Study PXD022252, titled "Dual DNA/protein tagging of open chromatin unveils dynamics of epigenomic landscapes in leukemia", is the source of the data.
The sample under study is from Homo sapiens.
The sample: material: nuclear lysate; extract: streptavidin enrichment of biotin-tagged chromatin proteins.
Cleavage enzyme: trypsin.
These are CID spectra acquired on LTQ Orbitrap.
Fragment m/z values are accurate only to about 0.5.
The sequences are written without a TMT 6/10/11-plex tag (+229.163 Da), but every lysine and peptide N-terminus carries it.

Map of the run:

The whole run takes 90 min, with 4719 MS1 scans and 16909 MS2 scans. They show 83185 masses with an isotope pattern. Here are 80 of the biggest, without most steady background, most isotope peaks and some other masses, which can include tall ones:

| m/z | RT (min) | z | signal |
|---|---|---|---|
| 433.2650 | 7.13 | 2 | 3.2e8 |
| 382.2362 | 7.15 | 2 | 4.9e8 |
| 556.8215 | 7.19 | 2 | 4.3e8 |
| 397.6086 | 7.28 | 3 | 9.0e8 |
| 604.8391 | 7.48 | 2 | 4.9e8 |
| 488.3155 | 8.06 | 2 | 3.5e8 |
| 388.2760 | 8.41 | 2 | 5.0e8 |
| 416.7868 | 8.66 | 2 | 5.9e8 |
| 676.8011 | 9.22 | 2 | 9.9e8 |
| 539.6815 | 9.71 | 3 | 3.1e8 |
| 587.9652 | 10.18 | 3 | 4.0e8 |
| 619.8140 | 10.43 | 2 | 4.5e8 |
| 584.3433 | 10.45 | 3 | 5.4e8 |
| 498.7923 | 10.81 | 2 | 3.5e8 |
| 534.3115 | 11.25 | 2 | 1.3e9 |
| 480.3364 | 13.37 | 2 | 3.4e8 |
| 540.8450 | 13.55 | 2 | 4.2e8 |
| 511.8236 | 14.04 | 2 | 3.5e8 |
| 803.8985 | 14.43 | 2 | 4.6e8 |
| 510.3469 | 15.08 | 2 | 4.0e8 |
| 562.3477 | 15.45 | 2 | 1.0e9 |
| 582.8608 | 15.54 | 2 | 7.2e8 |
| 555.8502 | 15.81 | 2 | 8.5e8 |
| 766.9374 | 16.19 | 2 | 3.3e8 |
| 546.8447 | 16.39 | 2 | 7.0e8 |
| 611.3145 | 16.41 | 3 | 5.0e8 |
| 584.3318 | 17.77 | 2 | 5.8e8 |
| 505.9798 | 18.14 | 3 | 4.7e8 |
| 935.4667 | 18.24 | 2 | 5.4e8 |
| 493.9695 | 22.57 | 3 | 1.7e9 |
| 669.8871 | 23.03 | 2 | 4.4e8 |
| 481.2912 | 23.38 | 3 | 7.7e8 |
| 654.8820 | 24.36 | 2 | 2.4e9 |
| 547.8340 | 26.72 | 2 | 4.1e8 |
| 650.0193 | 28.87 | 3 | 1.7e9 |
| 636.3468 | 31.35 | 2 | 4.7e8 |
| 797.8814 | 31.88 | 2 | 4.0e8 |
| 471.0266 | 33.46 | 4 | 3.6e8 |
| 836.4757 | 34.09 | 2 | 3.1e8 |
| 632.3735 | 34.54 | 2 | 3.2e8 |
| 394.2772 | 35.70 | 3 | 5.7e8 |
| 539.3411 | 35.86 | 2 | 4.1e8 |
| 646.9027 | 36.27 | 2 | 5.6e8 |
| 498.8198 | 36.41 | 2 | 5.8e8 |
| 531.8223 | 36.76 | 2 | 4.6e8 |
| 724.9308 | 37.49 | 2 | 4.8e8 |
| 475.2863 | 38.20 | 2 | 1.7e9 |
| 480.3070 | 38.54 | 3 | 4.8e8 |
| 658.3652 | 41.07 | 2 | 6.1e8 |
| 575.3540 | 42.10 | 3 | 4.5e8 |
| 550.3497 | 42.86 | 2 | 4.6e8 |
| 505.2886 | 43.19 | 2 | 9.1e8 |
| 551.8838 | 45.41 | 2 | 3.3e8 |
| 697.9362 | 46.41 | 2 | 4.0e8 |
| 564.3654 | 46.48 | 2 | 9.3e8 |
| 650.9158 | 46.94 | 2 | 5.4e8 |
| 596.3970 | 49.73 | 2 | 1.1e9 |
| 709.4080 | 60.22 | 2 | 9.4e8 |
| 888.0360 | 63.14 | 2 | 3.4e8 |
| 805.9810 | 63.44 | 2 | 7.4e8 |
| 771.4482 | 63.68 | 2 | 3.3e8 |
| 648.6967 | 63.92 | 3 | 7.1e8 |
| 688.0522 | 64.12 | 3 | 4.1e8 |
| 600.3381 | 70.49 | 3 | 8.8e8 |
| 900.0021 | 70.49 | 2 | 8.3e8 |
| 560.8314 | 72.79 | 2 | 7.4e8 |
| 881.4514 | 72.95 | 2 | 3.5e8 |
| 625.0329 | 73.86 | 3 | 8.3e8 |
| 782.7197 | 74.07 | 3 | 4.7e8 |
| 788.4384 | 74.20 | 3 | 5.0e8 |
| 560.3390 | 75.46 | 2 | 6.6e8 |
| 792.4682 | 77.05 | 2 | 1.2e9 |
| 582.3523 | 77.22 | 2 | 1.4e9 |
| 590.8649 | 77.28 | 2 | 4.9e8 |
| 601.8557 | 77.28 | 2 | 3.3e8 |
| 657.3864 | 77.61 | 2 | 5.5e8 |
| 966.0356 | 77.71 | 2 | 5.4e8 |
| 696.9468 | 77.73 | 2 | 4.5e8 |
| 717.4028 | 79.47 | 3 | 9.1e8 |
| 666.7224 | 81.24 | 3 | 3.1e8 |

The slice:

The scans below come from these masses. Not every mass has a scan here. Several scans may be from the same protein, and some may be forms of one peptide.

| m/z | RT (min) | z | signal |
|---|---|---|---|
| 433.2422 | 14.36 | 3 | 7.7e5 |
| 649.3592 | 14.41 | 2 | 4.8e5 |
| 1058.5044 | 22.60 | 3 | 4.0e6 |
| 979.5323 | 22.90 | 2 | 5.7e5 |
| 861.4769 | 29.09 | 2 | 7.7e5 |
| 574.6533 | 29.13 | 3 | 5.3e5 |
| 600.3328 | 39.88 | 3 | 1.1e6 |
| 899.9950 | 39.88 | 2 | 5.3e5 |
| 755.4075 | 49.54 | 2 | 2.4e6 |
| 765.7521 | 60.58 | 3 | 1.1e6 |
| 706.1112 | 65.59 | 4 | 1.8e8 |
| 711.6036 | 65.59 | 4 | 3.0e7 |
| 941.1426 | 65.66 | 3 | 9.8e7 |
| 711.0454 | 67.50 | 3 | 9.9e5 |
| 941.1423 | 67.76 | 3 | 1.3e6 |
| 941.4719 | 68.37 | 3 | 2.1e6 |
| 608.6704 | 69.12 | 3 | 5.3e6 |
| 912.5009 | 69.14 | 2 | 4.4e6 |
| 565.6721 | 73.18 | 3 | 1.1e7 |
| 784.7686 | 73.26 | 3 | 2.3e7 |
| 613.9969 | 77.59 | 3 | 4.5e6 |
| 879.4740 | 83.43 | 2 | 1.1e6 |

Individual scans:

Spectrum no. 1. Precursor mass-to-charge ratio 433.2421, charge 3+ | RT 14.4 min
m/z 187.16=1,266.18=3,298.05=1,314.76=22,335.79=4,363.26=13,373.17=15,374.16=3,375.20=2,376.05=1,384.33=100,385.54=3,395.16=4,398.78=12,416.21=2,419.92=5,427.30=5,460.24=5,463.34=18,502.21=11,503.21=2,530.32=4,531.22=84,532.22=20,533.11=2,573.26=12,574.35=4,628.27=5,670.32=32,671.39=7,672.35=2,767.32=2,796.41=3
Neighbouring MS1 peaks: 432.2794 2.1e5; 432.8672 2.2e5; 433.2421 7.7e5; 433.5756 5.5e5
What each peak is: [(373.17, "y3"), (502.21, "y4"), (573.26, "y5"), (670.32, "y6"), (335.79, "y6++"), (767.32, "y7"), (384.33, "y7++"), (419.92, "y8++"), (460.24, "b2"), (531.22, "b3"), (628.27, "b4"), (314.76, "b4++"), (363.26, "b5++"), (796.41, "b6"), (398.78, "b6++"), (463.34, "b7++"), (427.30, "precursor-H2O+++"), (374.16, "y3 iso1"), (532.22, "b3 iso1"), (574.35, "y5 iso1"), (671.39, "y6 iso1")]
Candidate peptides: {"MVAPPAEPTR": 0.99}
Protein: LIM domain-binding protein 1 (LDB1, Q86U70) (or a close relative)

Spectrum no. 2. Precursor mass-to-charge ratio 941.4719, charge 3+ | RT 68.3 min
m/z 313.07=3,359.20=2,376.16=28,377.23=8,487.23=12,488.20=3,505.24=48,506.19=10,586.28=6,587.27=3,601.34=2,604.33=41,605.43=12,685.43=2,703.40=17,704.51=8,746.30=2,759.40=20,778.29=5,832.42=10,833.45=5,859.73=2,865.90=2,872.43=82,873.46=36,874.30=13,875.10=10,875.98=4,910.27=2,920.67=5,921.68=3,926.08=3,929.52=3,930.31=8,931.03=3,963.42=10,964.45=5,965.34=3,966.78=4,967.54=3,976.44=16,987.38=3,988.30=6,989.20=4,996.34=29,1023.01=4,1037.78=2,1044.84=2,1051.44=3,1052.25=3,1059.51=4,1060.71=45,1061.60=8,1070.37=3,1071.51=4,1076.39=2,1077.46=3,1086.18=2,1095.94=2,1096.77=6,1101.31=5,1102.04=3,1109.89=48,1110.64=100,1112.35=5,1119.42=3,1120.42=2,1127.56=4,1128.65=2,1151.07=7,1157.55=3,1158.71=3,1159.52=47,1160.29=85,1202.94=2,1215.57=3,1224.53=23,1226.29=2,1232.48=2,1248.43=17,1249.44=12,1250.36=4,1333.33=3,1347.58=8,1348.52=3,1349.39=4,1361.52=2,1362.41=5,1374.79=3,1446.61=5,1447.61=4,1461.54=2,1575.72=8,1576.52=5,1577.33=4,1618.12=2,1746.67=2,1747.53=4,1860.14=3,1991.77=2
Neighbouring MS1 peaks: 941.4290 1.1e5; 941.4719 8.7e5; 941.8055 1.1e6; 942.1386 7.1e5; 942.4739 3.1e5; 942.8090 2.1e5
What each peak is: [(376.16, "y1"), (505.24, "y2"), (604.33, "y3"), (703.40, "y4"), (832.42, "y5"), (963.42, "y6"), (976.44, "y15++"), (1232.48, "y20++"), (487.23, "b2"), (601.34, "b3"), (759.40, "b5"), (872.43, "b6"), (1157.55, "b9"), (1746.67, "b14"), (930.31, "b15++"), (996.34, "b16++"), (1060.71, "b17++"), (1109.89, "b18++"), (1159.52, "b19++"), (1224.53, "b20++"), (586.28, "y3-H2O"), (685.43, "y4-H2O"), (1051.44, "b17-H2O++"), (377.23, "y1 iso1"), (506.19, "y2 iso1"), (605.43, "y3 iso1"), (704.51, "y4 iso1"), (873.46, "b6 iso1"), (964.45, "y6 iso1")]
Candidate peptides: {"EQNSALPTSSQ[Deamidated]DEELMEVVEK": 0.85}
Protein: Serine/arginine repetitive matrix protein 2 (SRRM2, Q9UQ35)

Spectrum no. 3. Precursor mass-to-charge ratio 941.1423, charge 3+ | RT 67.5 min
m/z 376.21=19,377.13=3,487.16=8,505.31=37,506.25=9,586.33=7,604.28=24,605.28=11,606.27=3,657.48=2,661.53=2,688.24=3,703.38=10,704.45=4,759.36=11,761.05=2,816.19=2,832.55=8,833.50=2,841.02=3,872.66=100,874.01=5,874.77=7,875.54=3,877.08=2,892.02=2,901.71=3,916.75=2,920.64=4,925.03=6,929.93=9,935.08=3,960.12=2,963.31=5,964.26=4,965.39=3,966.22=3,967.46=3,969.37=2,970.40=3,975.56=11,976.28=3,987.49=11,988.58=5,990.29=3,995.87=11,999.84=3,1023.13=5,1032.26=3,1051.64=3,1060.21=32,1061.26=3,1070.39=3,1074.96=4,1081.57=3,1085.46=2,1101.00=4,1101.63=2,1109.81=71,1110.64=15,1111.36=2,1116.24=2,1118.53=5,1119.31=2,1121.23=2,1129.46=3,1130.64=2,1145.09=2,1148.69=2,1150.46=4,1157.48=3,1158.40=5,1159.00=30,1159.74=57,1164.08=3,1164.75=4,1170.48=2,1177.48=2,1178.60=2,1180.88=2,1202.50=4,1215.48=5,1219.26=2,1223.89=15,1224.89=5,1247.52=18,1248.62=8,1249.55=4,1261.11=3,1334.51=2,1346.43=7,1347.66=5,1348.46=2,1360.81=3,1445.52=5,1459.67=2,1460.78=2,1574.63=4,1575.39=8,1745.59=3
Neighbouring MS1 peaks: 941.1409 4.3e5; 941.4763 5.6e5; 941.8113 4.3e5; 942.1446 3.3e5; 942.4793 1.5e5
Compared with scan 2, this peptide measures about 0.99 Da lighter. Recurring here: scan 2's b15++, b16++, b18++, y1, y2, y3, y4 and y5.
What each peak is: [(376.21, "y1"), (505.31, "y2"), (604.28, "y3"), (703.38, "y4"), (832.55, "y5"), (975.56, "y15++"), (487.16, "b2"), (688.24, "b4"), (759.36, "b5"), (872.66, "b6"), (1070.39, "b8"), (1157.48, "b9"), (929.93, "b15++"), (995.87, "b16++"), (1060.21, "b17++"), (1109.81, "b18++"), (1159.00, "b19++"), (1223.89, "b20++"), (586.33, "y3-H2O"), (377.13, "y1 iso1"), (506.25, "y2 iso1"), (605.28, "y3 iso1"), (704.45, "y4 iso1"), (833.50, "y5 iso1")]
Candidate peptides: {"EQNSALPTSSQDEELMEVVEK": 0.99}
Protein: Serine/arginine repetitive matrix protein 2 (SRRM2, Q9UQ35)

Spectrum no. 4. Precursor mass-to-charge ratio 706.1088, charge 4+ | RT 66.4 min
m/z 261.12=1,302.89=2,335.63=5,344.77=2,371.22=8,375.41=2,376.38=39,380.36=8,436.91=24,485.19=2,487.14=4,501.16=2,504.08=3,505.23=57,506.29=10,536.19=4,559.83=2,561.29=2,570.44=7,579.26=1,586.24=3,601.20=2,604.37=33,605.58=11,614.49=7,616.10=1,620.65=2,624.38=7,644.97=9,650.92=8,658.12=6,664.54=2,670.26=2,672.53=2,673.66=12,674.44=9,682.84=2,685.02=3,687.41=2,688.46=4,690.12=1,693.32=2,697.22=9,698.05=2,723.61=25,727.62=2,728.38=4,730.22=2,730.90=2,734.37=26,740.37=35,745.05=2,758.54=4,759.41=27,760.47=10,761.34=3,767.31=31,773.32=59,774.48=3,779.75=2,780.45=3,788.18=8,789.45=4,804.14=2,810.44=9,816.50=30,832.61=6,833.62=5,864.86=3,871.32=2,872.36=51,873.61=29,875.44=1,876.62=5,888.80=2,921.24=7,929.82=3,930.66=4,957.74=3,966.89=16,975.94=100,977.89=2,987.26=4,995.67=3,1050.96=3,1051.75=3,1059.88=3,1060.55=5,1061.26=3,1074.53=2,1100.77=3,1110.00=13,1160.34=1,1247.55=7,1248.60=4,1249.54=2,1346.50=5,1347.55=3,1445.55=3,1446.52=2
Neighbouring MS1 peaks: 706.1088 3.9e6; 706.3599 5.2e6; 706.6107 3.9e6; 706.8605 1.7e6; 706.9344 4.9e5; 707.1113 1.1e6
The same neutral mass as scan 3, at another charge. Recurring here: scan 3's b6, b16++, b18++, y1, y2, y3, y5 and y15++.
What each peak is: [(376.38, "y1"), (505.23, "y2"), (604.37, "y3"), (832.61, "y5"), (789.45, "y11++"), (876.62, "y13++"), (975.94, "y15++"), (688.46, "b4"), (759.41, "b5"), (872.36, "b6"), (436.91, "b6++"), (995.67, "b16++"), (1110.00, "b18++"), (670.26, "b4-H2O"), (966.89, "y15-H2O++ or y15-NH3++"), (506.29, "y2 iso1"), (760.47, "b5 iso1")]
Candidate peptides: {"EQNSALPTSSQDEELMEVVEK": 0.99}
Protein: Serine/arginine repetitive matrix protein 2 (SRRM2, Q9UQ35)

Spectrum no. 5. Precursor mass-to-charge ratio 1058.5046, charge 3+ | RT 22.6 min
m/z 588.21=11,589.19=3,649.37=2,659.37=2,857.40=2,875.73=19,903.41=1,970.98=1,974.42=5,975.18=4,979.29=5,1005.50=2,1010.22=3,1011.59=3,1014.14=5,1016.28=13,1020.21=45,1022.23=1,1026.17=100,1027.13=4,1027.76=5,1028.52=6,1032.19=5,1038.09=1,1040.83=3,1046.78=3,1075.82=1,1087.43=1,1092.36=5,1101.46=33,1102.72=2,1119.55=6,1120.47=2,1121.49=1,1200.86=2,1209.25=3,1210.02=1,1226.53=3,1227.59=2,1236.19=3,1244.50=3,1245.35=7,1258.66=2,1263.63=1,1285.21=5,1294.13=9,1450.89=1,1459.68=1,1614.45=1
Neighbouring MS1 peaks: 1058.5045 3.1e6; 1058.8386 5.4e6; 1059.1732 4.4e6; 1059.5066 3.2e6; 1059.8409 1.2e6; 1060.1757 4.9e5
What each peak is: nothing assigned
Candidate peptides: no confident match

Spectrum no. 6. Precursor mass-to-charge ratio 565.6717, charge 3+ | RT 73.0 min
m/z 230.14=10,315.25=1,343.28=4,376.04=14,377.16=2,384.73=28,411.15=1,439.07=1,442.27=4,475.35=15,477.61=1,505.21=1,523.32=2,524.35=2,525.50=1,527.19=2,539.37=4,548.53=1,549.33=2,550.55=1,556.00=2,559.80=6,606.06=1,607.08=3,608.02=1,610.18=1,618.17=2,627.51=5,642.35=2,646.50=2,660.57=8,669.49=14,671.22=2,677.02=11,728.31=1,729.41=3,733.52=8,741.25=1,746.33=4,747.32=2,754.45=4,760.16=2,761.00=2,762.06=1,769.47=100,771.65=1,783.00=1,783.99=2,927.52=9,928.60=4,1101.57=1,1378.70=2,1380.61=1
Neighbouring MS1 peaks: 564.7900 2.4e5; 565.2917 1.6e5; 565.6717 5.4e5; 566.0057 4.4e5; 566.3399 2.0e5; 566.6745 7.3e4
What each peak is: [(376.04, "y1"), (746.33, "y4"), (527.19, "y7++"), (627.51, "y9++"), (677.02, "y10++"), (343.28, "b1"), (475.35, "b7++"), (539.37, "b8++"), (660.57, "b10++"), (729.41, "y4-NH3"), (559.80, "precursor-H2O+++"), (377.16, "y1 iso1"), (747.32, "y4 iso1")]
Candidate peptides: {"LVSIVADQLEK with a sodium ion in place of a proton (+21.982 Da); the site is not settled": 0.40}
Protein: UDP-N-acetylglucosamine--peptide N-acetylglucosaminyltransferase 110 kDa subunit (OGT, O15294), if the peptide is right

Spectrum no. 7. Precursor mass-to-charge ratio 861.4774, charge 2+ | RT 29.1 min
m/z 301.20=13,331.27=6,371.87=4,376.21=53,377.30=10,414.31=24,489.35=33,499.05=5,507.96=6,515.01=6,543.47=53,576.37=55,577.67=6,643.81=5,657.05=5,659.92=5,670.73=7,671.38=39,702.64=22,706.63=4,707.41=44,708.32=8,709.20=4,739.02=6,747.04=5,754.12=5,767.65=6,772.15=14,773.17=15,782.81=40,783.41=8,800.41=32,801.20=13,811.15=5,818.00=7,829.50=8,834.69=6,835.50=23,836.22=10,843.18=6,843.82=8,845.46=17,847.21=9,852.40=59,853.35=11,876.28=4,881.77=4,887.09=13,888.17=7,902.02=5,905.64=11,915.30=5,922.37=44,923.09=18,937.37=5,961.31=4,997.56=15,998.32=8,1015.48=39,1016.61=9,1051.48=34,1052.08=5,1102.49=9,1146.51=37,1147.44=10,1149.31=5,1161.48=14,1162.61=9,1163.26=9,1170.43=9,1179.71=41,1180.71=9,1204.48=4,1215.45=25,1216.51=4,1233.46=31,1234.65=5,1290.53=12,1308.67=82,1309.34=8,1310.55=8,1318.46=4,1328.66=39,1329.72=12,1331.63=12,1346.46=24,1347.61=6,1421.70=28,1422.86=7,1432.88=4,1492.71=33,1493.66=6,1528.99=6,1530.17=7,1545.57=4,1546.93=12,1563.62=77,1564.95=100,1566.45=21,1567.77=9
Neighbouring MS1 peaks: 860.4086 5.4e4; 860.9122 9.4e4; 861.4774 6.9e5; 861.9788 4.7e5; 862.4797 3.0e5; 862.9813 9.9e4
What each peak is: [(376.21, "y1"), (489.35, "y2"), (576.37, "y3"), (707.41, "y4"), (835.50, "y5"), (922.37, "y6"), (1051.48, "y7"), (1179.71, "y8"), (1308.67, "y9"), (1421.70, "y10"), (301.20, "b1"), (414.31, "b2"), (543.47, "b3"), (671.38, "b4"), (800.41, "b5"), (1015.48, "b7"), (1146.51, "b8"), (1233.46, "b9"), (1290.53, "y9-H2O"), (783.41, "b5-NH3"), (997.56, "b7-H2O"), (1328.66, "b10-H2O"), (852.40, "precursor-H2O++"), (377.30, "y1 iso1"), (708.32, "y4 iso1"), (1016.61, "b7 iso1"), (1147.44, "b8 iso1"), (1180.71, "y8 iso1"), (1234.65, "b9 iso1"), (1329.72, "b10-H2O iso1"), (1422.86, "y10 iso1")]
Candidate peptides: {"AIEQESQMSLK": 0.99}
Protein: PMS1 protein homolog 1 (PMS1, P54277)

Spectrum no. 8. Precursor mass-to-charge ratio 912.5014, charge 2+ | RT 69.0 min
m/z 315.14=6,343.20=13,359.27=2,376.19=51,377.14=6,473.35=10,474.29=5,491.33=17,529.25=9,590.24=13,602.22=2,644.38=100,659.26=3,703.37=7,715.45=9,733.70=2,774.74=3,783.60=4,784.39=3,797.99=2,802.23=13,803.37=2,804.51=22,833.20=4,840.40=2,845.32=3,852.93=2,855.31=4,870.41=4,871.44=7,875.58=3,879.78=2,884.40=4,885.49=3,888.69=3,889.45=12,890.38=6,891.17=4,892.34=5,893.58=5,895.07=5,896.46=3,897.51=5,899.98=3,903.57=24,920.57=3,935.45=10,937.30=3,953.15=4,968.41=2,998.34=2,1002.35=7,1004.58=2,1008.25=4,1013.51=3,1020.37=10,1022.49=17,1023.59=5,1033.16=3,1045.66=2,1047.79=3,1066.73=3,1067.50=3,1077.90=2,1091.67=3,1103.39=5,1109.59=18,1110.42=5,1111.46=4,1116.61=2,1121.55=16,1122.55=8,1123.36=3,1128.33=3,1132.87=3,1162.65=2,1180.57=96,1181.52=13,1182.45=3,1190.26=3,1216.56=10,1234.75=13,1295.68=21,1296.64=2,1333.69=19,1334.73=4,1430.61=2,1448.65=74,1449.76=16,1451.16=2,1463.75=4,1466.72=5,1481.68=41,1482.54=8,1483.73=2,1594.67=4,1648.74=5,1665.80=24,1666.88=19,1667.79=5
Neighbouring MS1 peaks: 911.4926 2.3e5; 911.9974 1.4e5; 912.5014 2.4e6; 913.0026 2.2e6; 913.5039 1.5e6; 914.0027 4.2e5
What each peak is: [(376.19, "y1"), (491.33, "y2"), (590.24, "y3"), (703.37, "y4"), (804.51, "y5"), (935.45, "y6"), (1022.49, "y7"), (1109.59, "y8"), (1180.57, "y9"), (1295.68, "y10"), (1481.68, "y11"), (343.20, "b1"), (529.25, "b2"), (644.38, "b3"), (715.45, "b4"), (802.23, "b5"), (889.45, "b6"), (1020.37, "b7"), (1121.55, "b8"), (1234.75, "b9"), (1333.69, "b10"), (1448.65, "b11"), (359.27, "y1-NH3"), (1004.58, "y7-H2O"), (1162.65, "y9-H2O"), (1463.75, "y11-H2O"), (871.44, "b6-H2O"), (1002.35, "b7-H2O"), (1103.39, "b8-H2O"), (1216.56, "b9-H2O"), (1430.61, "b11-H2O"), (315.14, "a1"), (903.57, "precursor-H2O++"), (377.14, "y1 iso1"), (803.37, "b5 iso1"), (890.38, "b6 iso1"), (1023.59, "y7 iso1"), (1110.42, "y8 iso1"), (1122.55, "b8 iso1"), (1181.52, "y9 iso1"), (1296.64, "y10 iso1"), (1334.73, "b10 iso1"), (1449.76, "b11 iso1"), (1482.54, "y11 iso1")]
Candidate peptides: {"IWDASSMTLVDK": 0.99}
Protein: Protein NEDD1 (NEDD1, Q8NHV4)

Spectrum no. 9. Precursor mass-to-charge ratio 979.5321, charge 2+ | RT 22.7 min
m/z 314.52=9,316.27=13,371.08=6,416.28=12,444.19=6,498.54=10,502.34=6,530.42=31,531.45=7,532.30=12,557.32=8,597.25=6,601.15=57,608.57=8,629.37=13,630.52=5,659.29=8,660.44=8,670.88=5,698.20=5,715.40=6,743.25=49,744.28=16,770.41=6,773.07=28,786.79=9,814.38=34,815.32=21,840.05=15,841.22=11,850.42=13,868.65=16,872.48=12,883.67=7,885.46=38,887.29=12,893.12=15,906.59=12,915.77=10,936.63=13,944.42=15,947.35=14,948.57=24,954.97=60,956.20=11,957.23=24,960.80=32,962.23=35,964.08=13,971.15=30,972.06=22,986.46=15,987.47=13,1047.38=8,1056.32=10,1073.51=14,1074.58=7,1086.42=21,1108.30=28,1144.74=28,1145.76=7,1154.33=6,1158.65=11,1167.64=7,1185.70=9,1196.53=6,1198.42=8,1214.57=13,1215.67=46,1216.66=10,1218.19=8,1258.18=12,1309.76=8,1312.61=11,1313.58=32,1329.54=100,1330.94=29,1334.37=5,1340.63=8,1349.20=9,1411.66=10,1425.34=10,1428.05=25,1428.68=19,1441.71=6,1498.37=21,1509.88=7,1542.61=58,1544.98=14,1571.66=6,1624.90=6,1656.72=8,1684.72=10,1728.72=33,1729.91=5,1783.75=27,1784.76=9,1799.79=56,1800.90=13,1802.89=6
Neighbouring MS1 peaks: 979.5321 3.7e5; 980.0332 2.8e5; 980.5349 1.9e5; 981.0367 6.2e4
What each peak is: [(444.19, "y4"), (773.07, "y7"), (872.48, "y8"), (986.46, "y10"), (1073.51, "y11"), (1144.74, "y12"), (1215.67, "y13"), (1329.54, "y14"), (1428.68, "y15"), (1542.61, "y16"), (416.28, "b2"), (530.42, "b3"), (629.37, "b4"), (743.25, "b5"), (814.38, "b6"), (885.46, "b7"), (1086.42, "b10"), (1185.70, "b11"), (1313.58, "b12"), (1571.66, "b15"), (1684.72, "b16"), (1783.75, "b17"), (1198.42, "y13-NH3"), (1312.61, "y14-NH3"), (1411.66, "y15-NH3"), (1624.90, "y17-NH3"), (1167.64, "b11-H2O"), (502.34, "a3"), (715.40, "a5"), (944.42, "a8"), (1656.72, "a16"), (531.45, "b3 iso1"), (630.52, "b4 iso1"), (744.28, "b5 iso1"), (815.32, "b6 iso1"), (1074.58, "y11 iso1"), (1145.76, "y12 iso1"), (1216.66, "y13 iso1"), (1784.76, "b17 iso1")]
Candidate peptides: {"SVNVNAASGGVQNSGIVR": 0.99}
Protein: Protein NEDD1 (NEDD1, Q8NHV4)

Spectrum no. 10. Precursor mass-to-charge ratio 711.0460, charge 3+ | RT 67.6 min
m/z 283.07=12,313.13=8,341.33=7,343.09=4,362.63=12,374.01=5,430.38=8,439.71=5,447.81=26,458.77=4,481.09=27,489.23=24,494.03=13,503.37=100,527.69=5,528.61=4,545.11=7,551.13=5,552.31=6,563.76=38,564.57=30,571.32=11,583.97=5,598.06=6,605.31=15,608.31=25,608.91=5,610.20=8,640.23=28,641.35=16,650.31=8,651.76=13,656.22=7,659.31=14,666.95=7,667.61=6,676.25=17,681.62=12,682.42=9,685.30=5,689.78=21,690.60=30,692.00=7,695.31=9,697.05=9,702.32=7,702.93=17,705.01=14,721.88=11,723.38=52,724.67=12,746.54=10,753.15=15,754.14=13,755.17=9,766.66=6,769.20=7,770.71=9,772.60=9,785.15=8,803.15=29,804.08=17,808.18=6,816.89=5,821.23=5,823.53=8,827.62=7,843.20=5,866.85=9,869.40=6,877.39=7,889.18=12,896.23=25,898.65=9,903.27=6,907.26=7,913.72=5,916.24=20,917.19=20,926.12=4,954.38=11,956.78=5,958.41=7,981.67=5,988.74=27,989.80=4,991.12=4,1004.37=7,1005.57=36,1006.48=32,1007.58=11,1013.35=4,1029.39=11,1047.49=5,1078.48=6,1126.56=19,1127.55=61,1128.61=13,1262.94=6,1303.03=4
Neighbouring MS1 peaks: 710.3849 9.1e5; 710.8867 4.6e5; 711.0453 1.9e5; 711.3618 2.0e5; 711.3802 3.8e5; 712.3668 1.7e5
What each peak is: [(640.23, "y5"), (458.77, "y7++"), (1029.39, "y8"), (1126.56, "y9"), (563.76, "y9++"), (656.22, "y11++"), (723.38, "b4"), (877.39, "b6"), (1005.57, "b7"), (503.37, "b7++"), (689.78, "b10++"), (746.54, "b11++"), (803.15, "b12++"), (896.23, "b13++"), (988.74, "b15++"), (695.31, "a4"), (608.31, "b3 or b9++")]
Candidate peptides: {"LHQDPGQPLYILWNAH": 0.99}
Protein: C-myc promoter-binding protein (DENND4A, Q7Z401)

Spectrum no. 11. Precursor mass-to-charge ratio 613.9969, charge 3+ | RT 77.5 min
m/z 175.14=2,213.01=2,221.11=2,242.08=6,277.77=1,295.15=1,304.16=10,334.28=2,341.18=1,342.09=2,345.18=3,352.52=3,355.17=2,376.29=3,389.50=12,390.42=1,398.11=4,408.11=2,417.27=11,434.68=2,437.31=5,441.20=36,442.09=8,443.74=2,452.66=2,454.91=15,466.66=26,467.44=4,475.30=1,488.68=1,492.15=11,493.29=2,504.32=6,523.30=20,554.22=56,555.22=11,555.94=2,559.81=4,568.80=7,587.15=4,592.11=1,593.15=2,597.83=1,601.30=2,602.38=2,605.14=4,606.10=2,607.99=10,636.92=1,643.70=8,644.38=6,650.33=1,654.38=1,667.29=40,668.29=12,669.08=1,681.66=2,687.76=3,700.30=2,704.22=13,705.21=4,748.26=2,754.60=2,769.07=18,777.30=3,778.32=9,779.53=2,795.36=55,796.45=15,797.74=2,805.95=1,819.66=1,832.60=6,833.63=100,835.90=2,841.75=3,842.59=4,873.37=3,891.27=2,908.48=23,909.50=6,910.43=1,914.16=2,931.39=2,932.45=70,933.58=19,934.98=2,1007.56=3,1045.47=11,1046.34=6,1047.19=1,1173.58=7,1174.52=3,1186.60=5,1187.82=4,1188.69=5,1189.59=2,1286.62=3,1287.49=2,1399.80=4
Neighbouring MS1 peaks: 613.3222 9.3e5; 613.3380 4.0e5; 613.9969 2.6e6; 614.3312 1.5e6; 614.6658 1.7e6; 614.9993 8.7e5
What each peak is: [(175.14, "y1"), (304.16, "y2"), (441.20, "y3"), (554.22, "y4"), (667.29, "y5"), (334.28, "y5++"), (795.36, "y6"), (398.11, "y6++"), (908.48, "y7"), (454.91, "y7++"), (1007.56, "y8"), (504.32, "y8++"), (568.80, "y9++"), (748.26, "y12++"), (345.18, "b1"), (492.15, "b2"), (704.22, "b4"), (417.27, "b5++"), (932.45, "b6"), (466.66, "b6++"), (1045.47, "b7"), (523.30, "b7++"), (1173.58, "b8"), (587.15, "b8++"), (1286.62, "b9"), (643.70, "b9++"), (1399.80, "b10"), (700.30, "b10++"), (769.07, "b11++"), (833.63, "b12++"), (778.32, "y6-NH3"), (559.81, "y9-H2O++"), (389.50, "y6-H2O++ or y6-NH3++"), (607.99, "precursor-H2O+++"), (442.09, "y3 iso1"), (493.29, "b2 iso1"), (555.22, "y4 iso1"), (668.29, "y5 iso1"), (705.21, "b4 iso1"), (796.45, "y6 iso1"), (909.50, "y7 iso1"), (933.58, "b6 iso1"), (1046.34, "b7 iso1"), (1174.52, "b8 iso1"), (1287.49, "b9 iso1")]
Candidate peptides: {"DFPDEVLQLIHER": 0.99}
Protein: Mitochondrial tRNA methylthiotransferase CDK5RAP1 (CDK5RAP1, Q96SZ6)

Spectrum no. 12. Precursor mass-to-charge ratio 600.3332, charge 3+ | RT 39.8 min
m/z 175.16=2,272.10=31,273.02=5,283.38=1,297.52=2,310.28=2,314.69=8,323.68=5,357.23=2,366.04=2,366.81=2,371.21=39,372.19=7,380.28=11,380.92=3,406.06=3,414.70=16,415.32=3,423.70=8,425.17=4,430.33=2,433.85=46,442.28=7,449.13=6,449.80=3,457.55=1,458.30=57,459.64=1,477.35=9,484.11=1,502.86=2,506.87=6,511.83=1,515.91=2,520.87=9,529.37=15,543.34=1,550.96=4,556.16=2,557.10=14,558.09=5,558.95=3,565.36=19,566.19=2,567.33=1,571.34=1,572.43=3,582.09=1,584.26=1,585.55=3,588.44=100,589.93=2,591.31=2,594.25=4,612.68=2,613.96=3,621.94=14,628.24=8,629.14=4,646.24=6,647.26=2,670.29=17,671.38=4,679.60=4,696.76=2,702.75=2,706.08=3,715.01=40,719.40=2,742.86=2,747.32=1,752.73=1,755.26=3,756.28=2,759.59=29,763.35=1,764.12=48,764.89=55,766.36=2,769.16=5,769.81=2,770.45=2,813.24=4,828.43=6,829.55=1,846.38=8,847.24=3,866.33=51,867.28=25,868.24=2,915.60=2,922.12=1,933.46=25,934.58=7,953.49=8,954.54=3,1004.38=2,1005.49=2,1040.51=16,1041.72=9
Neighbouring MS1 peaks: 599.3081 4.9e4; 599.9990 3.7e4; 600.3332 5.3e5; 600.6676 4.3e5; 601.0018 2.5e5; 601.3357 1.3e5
What each peak is: [(272.10, "y2"), (371.21, "y3"), (442.28, "y4"), (557.10, "y5"), (670.29, "y6"), (866.33, "y8"), (433.85, "y8++"), (953.49, "y9"), (477.35, "y9++"), (1040.51, "y10"), (520.87, "y10++"), (646.24, "b4"), (380.28, "b5++"), (846.38, "b6"), (423.70, "b6++"), (933.46, "b7"), (565.36, "b9++"), (621.94, "b10++"), (715.01, "b12++"), (764.89, "b13++"), (628.24, "b4-H2O"), (828.43, "b6-H2O"), (458.30, "b7-H2O++"), (372.19, "y3 iso1"), (558.09, "y5 iso1"), (629.14, "b4-H2O iso1"), (647.26, "b4 iso1"), (671.38, "y6 iso1"), (829.55, "b6-H2O iso1"), (847.24, "b6 iso1"), (867.28, "y8 iso1"), (934.58, "b7 iso1"), (954.54, "y9 iso1")]
Candidate peptides: {"SNQSISSPVLDAVPR": 0.99}
Protein: Serine/arginine repetitive matrix protein 2 (SRRM2, Q9UQ35)

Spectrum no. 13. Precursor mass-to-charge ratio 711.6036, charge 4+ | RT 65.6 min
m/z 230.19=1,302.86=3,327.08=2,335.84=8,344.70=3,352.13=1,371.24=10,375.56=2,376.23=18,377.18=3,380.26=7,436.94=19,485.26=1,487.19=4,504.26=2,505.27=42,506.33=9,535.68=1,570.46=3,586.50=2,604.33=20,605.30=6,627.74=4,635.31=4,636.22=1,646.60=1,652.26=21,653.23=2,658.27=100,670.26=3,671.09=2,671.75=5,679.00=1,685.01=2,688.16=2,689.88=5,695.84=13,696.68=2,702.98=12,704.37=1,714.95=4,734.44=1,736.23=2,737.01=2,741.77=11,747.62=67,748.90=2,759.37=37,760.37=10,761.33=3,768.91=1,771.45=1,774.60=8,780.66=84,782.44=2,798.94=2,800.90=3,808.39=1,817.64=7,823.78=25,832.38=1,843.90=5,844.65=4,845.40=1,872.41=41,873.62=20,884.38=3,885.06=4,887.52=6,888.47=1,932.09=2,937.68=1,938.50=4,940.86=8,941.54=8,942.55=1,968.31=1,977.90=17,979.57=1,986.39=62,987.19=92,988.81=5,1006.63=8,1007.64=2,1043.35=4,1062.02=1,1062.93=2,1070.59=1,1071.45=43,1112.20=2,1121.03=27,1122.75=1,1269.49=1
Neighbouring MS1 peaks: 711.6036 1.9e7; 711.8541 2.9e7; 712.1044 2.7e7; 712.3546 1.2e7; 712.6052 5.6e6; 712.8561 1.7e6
Compared with scan 4, the neutral mass is about 21.98 Da heavier. The peaks in common include scan 4's b5, b6, b6++, y1, y2 and y3. Shifted by that mass, divided by the ion's charge: scan 4's b16++ to 1006.63, y13++ to 887.52.
What each peak is: [(376.23, "y1"), (505.27, "y2"), (604.33, "y3"), (302.86, "y3++"), (843.90, "y12++"), (887.52, "y13++"), (986.39, "y15++"), (487.19, "b2"), (759.37, "b5"), (872.41, "b6"), (436.94, "b6++"), (884.38, "b14++"), (940.86, "b15++"), (1006.63, "b16++"), (1071.45, "b17++"), (670.26, "b4-H2O"), (977.90, "y15-NH3++ or y15-H2O++"), (377.18, "y1 iso1"), (506.33, "y2 iso1"), (605.30, "y3 iso1"), (760.37, "b5 iso1")]
Candidate peptides: {"EQNSALPTSSQDEELMEVVEK with a sodium ion in place of a proton (+21.982 Da) (unlocalised)": 0.90}
Protein: Serine/arginine repetitive matrix protein 2 (SRRM2, Q9UQ35)

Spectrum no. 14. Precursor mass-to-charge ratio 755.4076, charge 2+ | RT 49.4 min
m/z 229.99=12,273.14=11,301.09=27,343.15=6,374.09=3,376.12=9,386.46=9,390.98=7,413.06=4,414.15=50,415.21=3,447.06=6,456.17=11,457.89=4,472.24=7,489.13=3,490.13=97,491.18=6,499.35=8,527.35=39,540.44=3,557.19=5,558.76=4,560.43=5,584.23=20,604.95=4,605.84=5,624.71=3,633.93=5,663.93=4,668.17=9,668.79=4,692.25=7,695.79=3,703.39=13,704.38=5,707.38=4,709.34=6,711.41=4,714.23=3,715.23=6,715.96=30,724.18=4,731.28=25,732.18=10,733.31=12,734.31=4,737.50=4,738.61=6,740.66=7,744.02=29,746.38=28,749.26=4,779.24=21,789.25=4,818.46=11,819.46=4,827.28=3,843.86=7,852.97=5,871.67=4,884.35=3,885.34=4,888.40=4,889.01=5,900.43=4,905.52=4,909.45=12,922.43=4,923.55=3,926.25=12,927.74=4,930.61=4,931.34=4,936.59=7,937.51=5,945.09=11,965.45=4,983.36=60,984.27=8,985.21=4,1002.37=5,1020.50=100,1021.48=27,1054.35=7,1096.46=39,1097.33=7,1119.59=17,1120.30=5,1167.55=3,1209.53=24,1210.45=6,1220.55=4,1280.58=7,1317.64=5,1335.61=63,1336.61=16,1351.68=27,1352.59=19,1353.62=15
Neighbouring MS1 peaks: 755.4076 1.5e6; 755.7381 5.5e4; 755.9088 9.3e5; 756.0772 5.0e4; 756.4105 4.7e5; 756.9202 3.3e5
What each peak is: [(490.13, "y4"), (692.25, "y6"), (779.24, "y7"), (926.25, "y8"), (983.36, "y9"), (1096.46, "y10"), (1209.53, "y11"), (301.09, "b1"), (414.15, "b2"), (527.35, "b3"), (584.23, "b4"), (731.28, "b5"), (818.46, "b6"), (905.52, "b7"), (1020.50, "b8"), (1119.59, "b9"), (1220.55, "b10"), (1335.61, "b11"), (374.09, "y3-NH3"), (472.24, "y4-H2O"), (1002.37, "b8-H2O"), (1317.64, "b11-H2O"), (273.14, "a1"), (499.35, "a3"), (703.39, "a5"), (746.38, "precursor-H2O++"), (415.21, "b2 iso1"), (491.18, "y4 iso1"), (732.18, "b5 iso1"), (819.46, "b6 iso1"), (984.27, "y9 iso1"), (1021.48, "b8 iso1"), (1097.33, "y10 iso1"), (1210.45, "y11 iso1"), (1336.61, "b11 iso1")]
Candidate peptides: {"ALLGFSSDVTDR": 0.99}
Protein: Striatin (STRN, O43815)

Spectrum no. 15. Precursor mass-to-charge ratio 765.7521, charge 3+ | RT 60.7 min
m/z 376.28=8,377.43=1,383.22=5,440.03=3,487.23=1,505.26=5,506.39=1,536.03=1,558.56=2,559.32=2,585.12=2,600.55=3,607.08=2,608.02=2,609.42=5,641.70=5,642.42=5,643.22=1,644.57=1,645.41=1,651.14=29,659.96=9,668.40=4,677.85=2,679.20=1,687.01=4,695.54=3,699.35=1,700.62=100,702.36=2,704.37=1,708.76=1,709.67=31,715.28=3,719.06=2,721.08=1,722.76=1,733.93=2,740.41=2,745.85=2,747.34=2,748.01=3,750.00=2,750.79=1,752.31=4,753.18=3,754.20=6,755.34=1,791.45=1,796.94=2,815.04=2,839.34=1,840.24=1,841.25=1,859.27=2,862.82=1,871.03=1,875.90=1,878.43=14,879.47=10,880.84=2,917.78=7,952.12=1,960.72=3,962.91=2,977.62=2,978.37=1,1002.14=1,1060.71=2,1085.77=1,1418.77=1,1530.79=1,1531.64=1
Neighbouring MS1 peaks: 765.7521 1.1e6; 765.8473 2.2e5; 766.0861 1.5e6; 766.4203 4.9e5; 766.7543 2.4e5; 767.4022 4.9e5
What each peak is: [(376.28, "y1"), (505.26, "y2"), (668.40, "y3"), (383.22, "y4++"), (878.43, "y5"), (440.03, "y5++"), (609.42, "b9++"), (659.96, "b10++"), (709.67, "b11++"), (747.34, "y4-H2O"), (700.62, "b11-H2O++"), (651.14, "b10-H2O++ or y3-NH3"), (377.43, "y1 iso1"), (506.39, "y2 iso1"), (879.47, "y5 iso1")]
Candidate peptides: {"SHMPGTYLTTVIPYEK": 0.99}
Protein: Fasciculation and elongation protein zeta-2 (FEZ2, Q9UHY8)

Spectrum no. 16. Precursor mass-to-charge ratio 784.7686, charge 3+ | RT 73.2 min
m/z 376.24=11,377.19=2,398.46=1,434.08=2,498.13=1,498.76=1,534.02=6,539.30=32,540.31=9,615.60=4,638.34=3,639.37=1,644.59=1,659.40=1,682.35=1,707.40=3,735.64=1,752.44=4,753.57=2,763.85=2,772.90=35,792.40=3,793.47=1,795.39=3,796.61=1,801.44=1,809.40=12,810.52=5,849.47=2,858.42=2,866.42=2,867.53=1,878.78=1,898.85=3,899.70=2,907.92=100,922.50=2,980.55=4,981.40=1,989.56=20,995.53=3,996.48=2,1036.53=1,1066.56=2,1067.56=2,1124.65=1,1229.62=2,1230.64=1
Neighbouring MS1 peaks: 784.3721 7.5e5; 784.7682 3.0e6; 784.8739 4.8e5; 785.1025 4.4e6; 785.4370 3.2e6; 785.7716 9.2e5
What each peak is: [(376.24, "y1"), (539.30, "y2"), (638.34, "y3"), (752.44, "y4"), (809.40, "y5"), (795.39, "b5"), (866.42, "b6"), (995.53, "b7"), (1066.56, "b8"), (534.02, "b8++"), (1229.62, "b9"), (772.90, "b12++"), (907.92, "b15++"), (377.19, "y1 iso1"), (540.31, "y2 iso1"), (639.37, "y3 iso1"), (753.57, "y4 iso1"), (810.52, "y5 iso1"), (867.53, "b6 iso1"), (996.48, "b7 iso1"), (1067.56, "b8 iso1"), (1230.64, "b9 iso1")]
Candidate peptides: {"QNPLLAEAYSNLGNVYK": 0.99}
Protein: UDP-N-acetylglucosamine--peptide N-acetylglucosaminyltransferase 110 kDa subunit (OGT, O15294)

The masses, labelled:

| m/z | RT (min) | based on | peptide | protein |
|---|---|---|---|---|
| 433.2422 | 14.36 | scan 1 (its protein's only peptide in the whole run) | MVAPPAEPTR | LDB1 (or a close relative) (rests on one peptide) |
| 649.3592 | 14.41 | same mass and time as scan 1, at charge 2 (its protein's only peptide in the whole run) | MVAPPAEPTR | LDB1 (or a close relative) (rests on one peptide) |
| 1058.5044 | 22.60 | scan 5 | unlabelled | - |
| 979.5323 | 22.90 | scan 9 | SVNVNAASGGVQNSGIVR | NEDD1 |
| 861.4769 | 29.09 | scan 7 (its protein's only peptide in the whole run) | AIEQESQMSLK | PMS1 (rests on one peptide) |
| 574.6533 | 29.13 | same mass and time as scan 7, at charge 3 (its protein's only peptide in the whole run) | AIEQESQMSLK | PMS1 (rests on one peptide) |
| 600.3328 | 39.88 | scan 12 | SNQSISSPVLDAVPR | SRRM2 |
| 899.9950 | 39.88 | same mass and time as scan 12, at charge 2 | SNQSISSPVLDAVPR | SRRM2 |
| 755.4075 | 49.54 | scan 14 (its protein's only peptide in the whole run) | ALLGFSSDVTDR | STRN (rests on one peptide) |
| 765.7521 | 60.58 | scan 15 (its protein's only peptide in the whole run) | SHMPGTYLTTVIPYEK | FEZ2 (rests on one peptide) |
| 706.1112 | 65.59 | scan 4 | EQNSALPTSSQDEELMEVVEK | SRRM2 |
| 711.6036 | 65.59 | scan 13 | EQNSALPTSSQDEELMEVVEK with a sodium ion in place of a proton (+21.982 Da) (unlocalised) | SRRM2 |
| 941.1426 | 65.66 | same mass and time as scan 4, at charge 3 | EQNSALPTSSQDEELMEVVEK | SRRM2 |
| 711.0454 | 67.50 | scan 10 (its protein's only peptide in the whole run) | LHQDPGQPLYILWNAH | DENND4A (rests on one peptide) |
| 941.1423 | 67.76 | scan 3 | EQNSALPTSSQDEELMEVVEK | SRRM2 |
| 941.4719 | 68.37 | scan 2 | EQNSALPTSSQ[Deamidated]DEELMEVVEK | SRRM2 |
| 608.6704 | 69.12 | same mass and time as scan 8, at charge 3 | IWDASSMTLVDK | NEDD1 |
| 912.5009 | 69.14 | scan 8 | IWDASSMTLVDK | NEDD1 |
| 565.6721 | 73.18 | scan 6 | LVSIVADQLEK and a sodium ion in place of a proton (+21.982 Da), position not fixed by the fragments (only a guess) | OGT, if the peptide is right |
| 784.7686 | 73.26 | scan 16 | QNPLLAEAYSNLGNVYK | OGT |
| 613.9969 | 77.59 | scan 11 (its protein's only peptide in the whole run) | DFPDEVLQLIHER | CDK5RAP1 (rests on one peptide) |
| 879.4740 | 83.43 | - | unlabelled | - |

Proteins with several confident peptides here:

- Scans 2, 3, 4, 12 and 13: 2 peptides of Serine/arginine repetitive matrix protein 2 (SRRM2, Q9UQ35). These scans cover residues 1224-1244 and 1398-1412 of its 2752 residues.
- Scans 8 and 9: 2 peptides of Protein NEDD1 (NEDD1, Q8NHV4). These scans cover residues 16-27 and 325-342 of its 660 residues.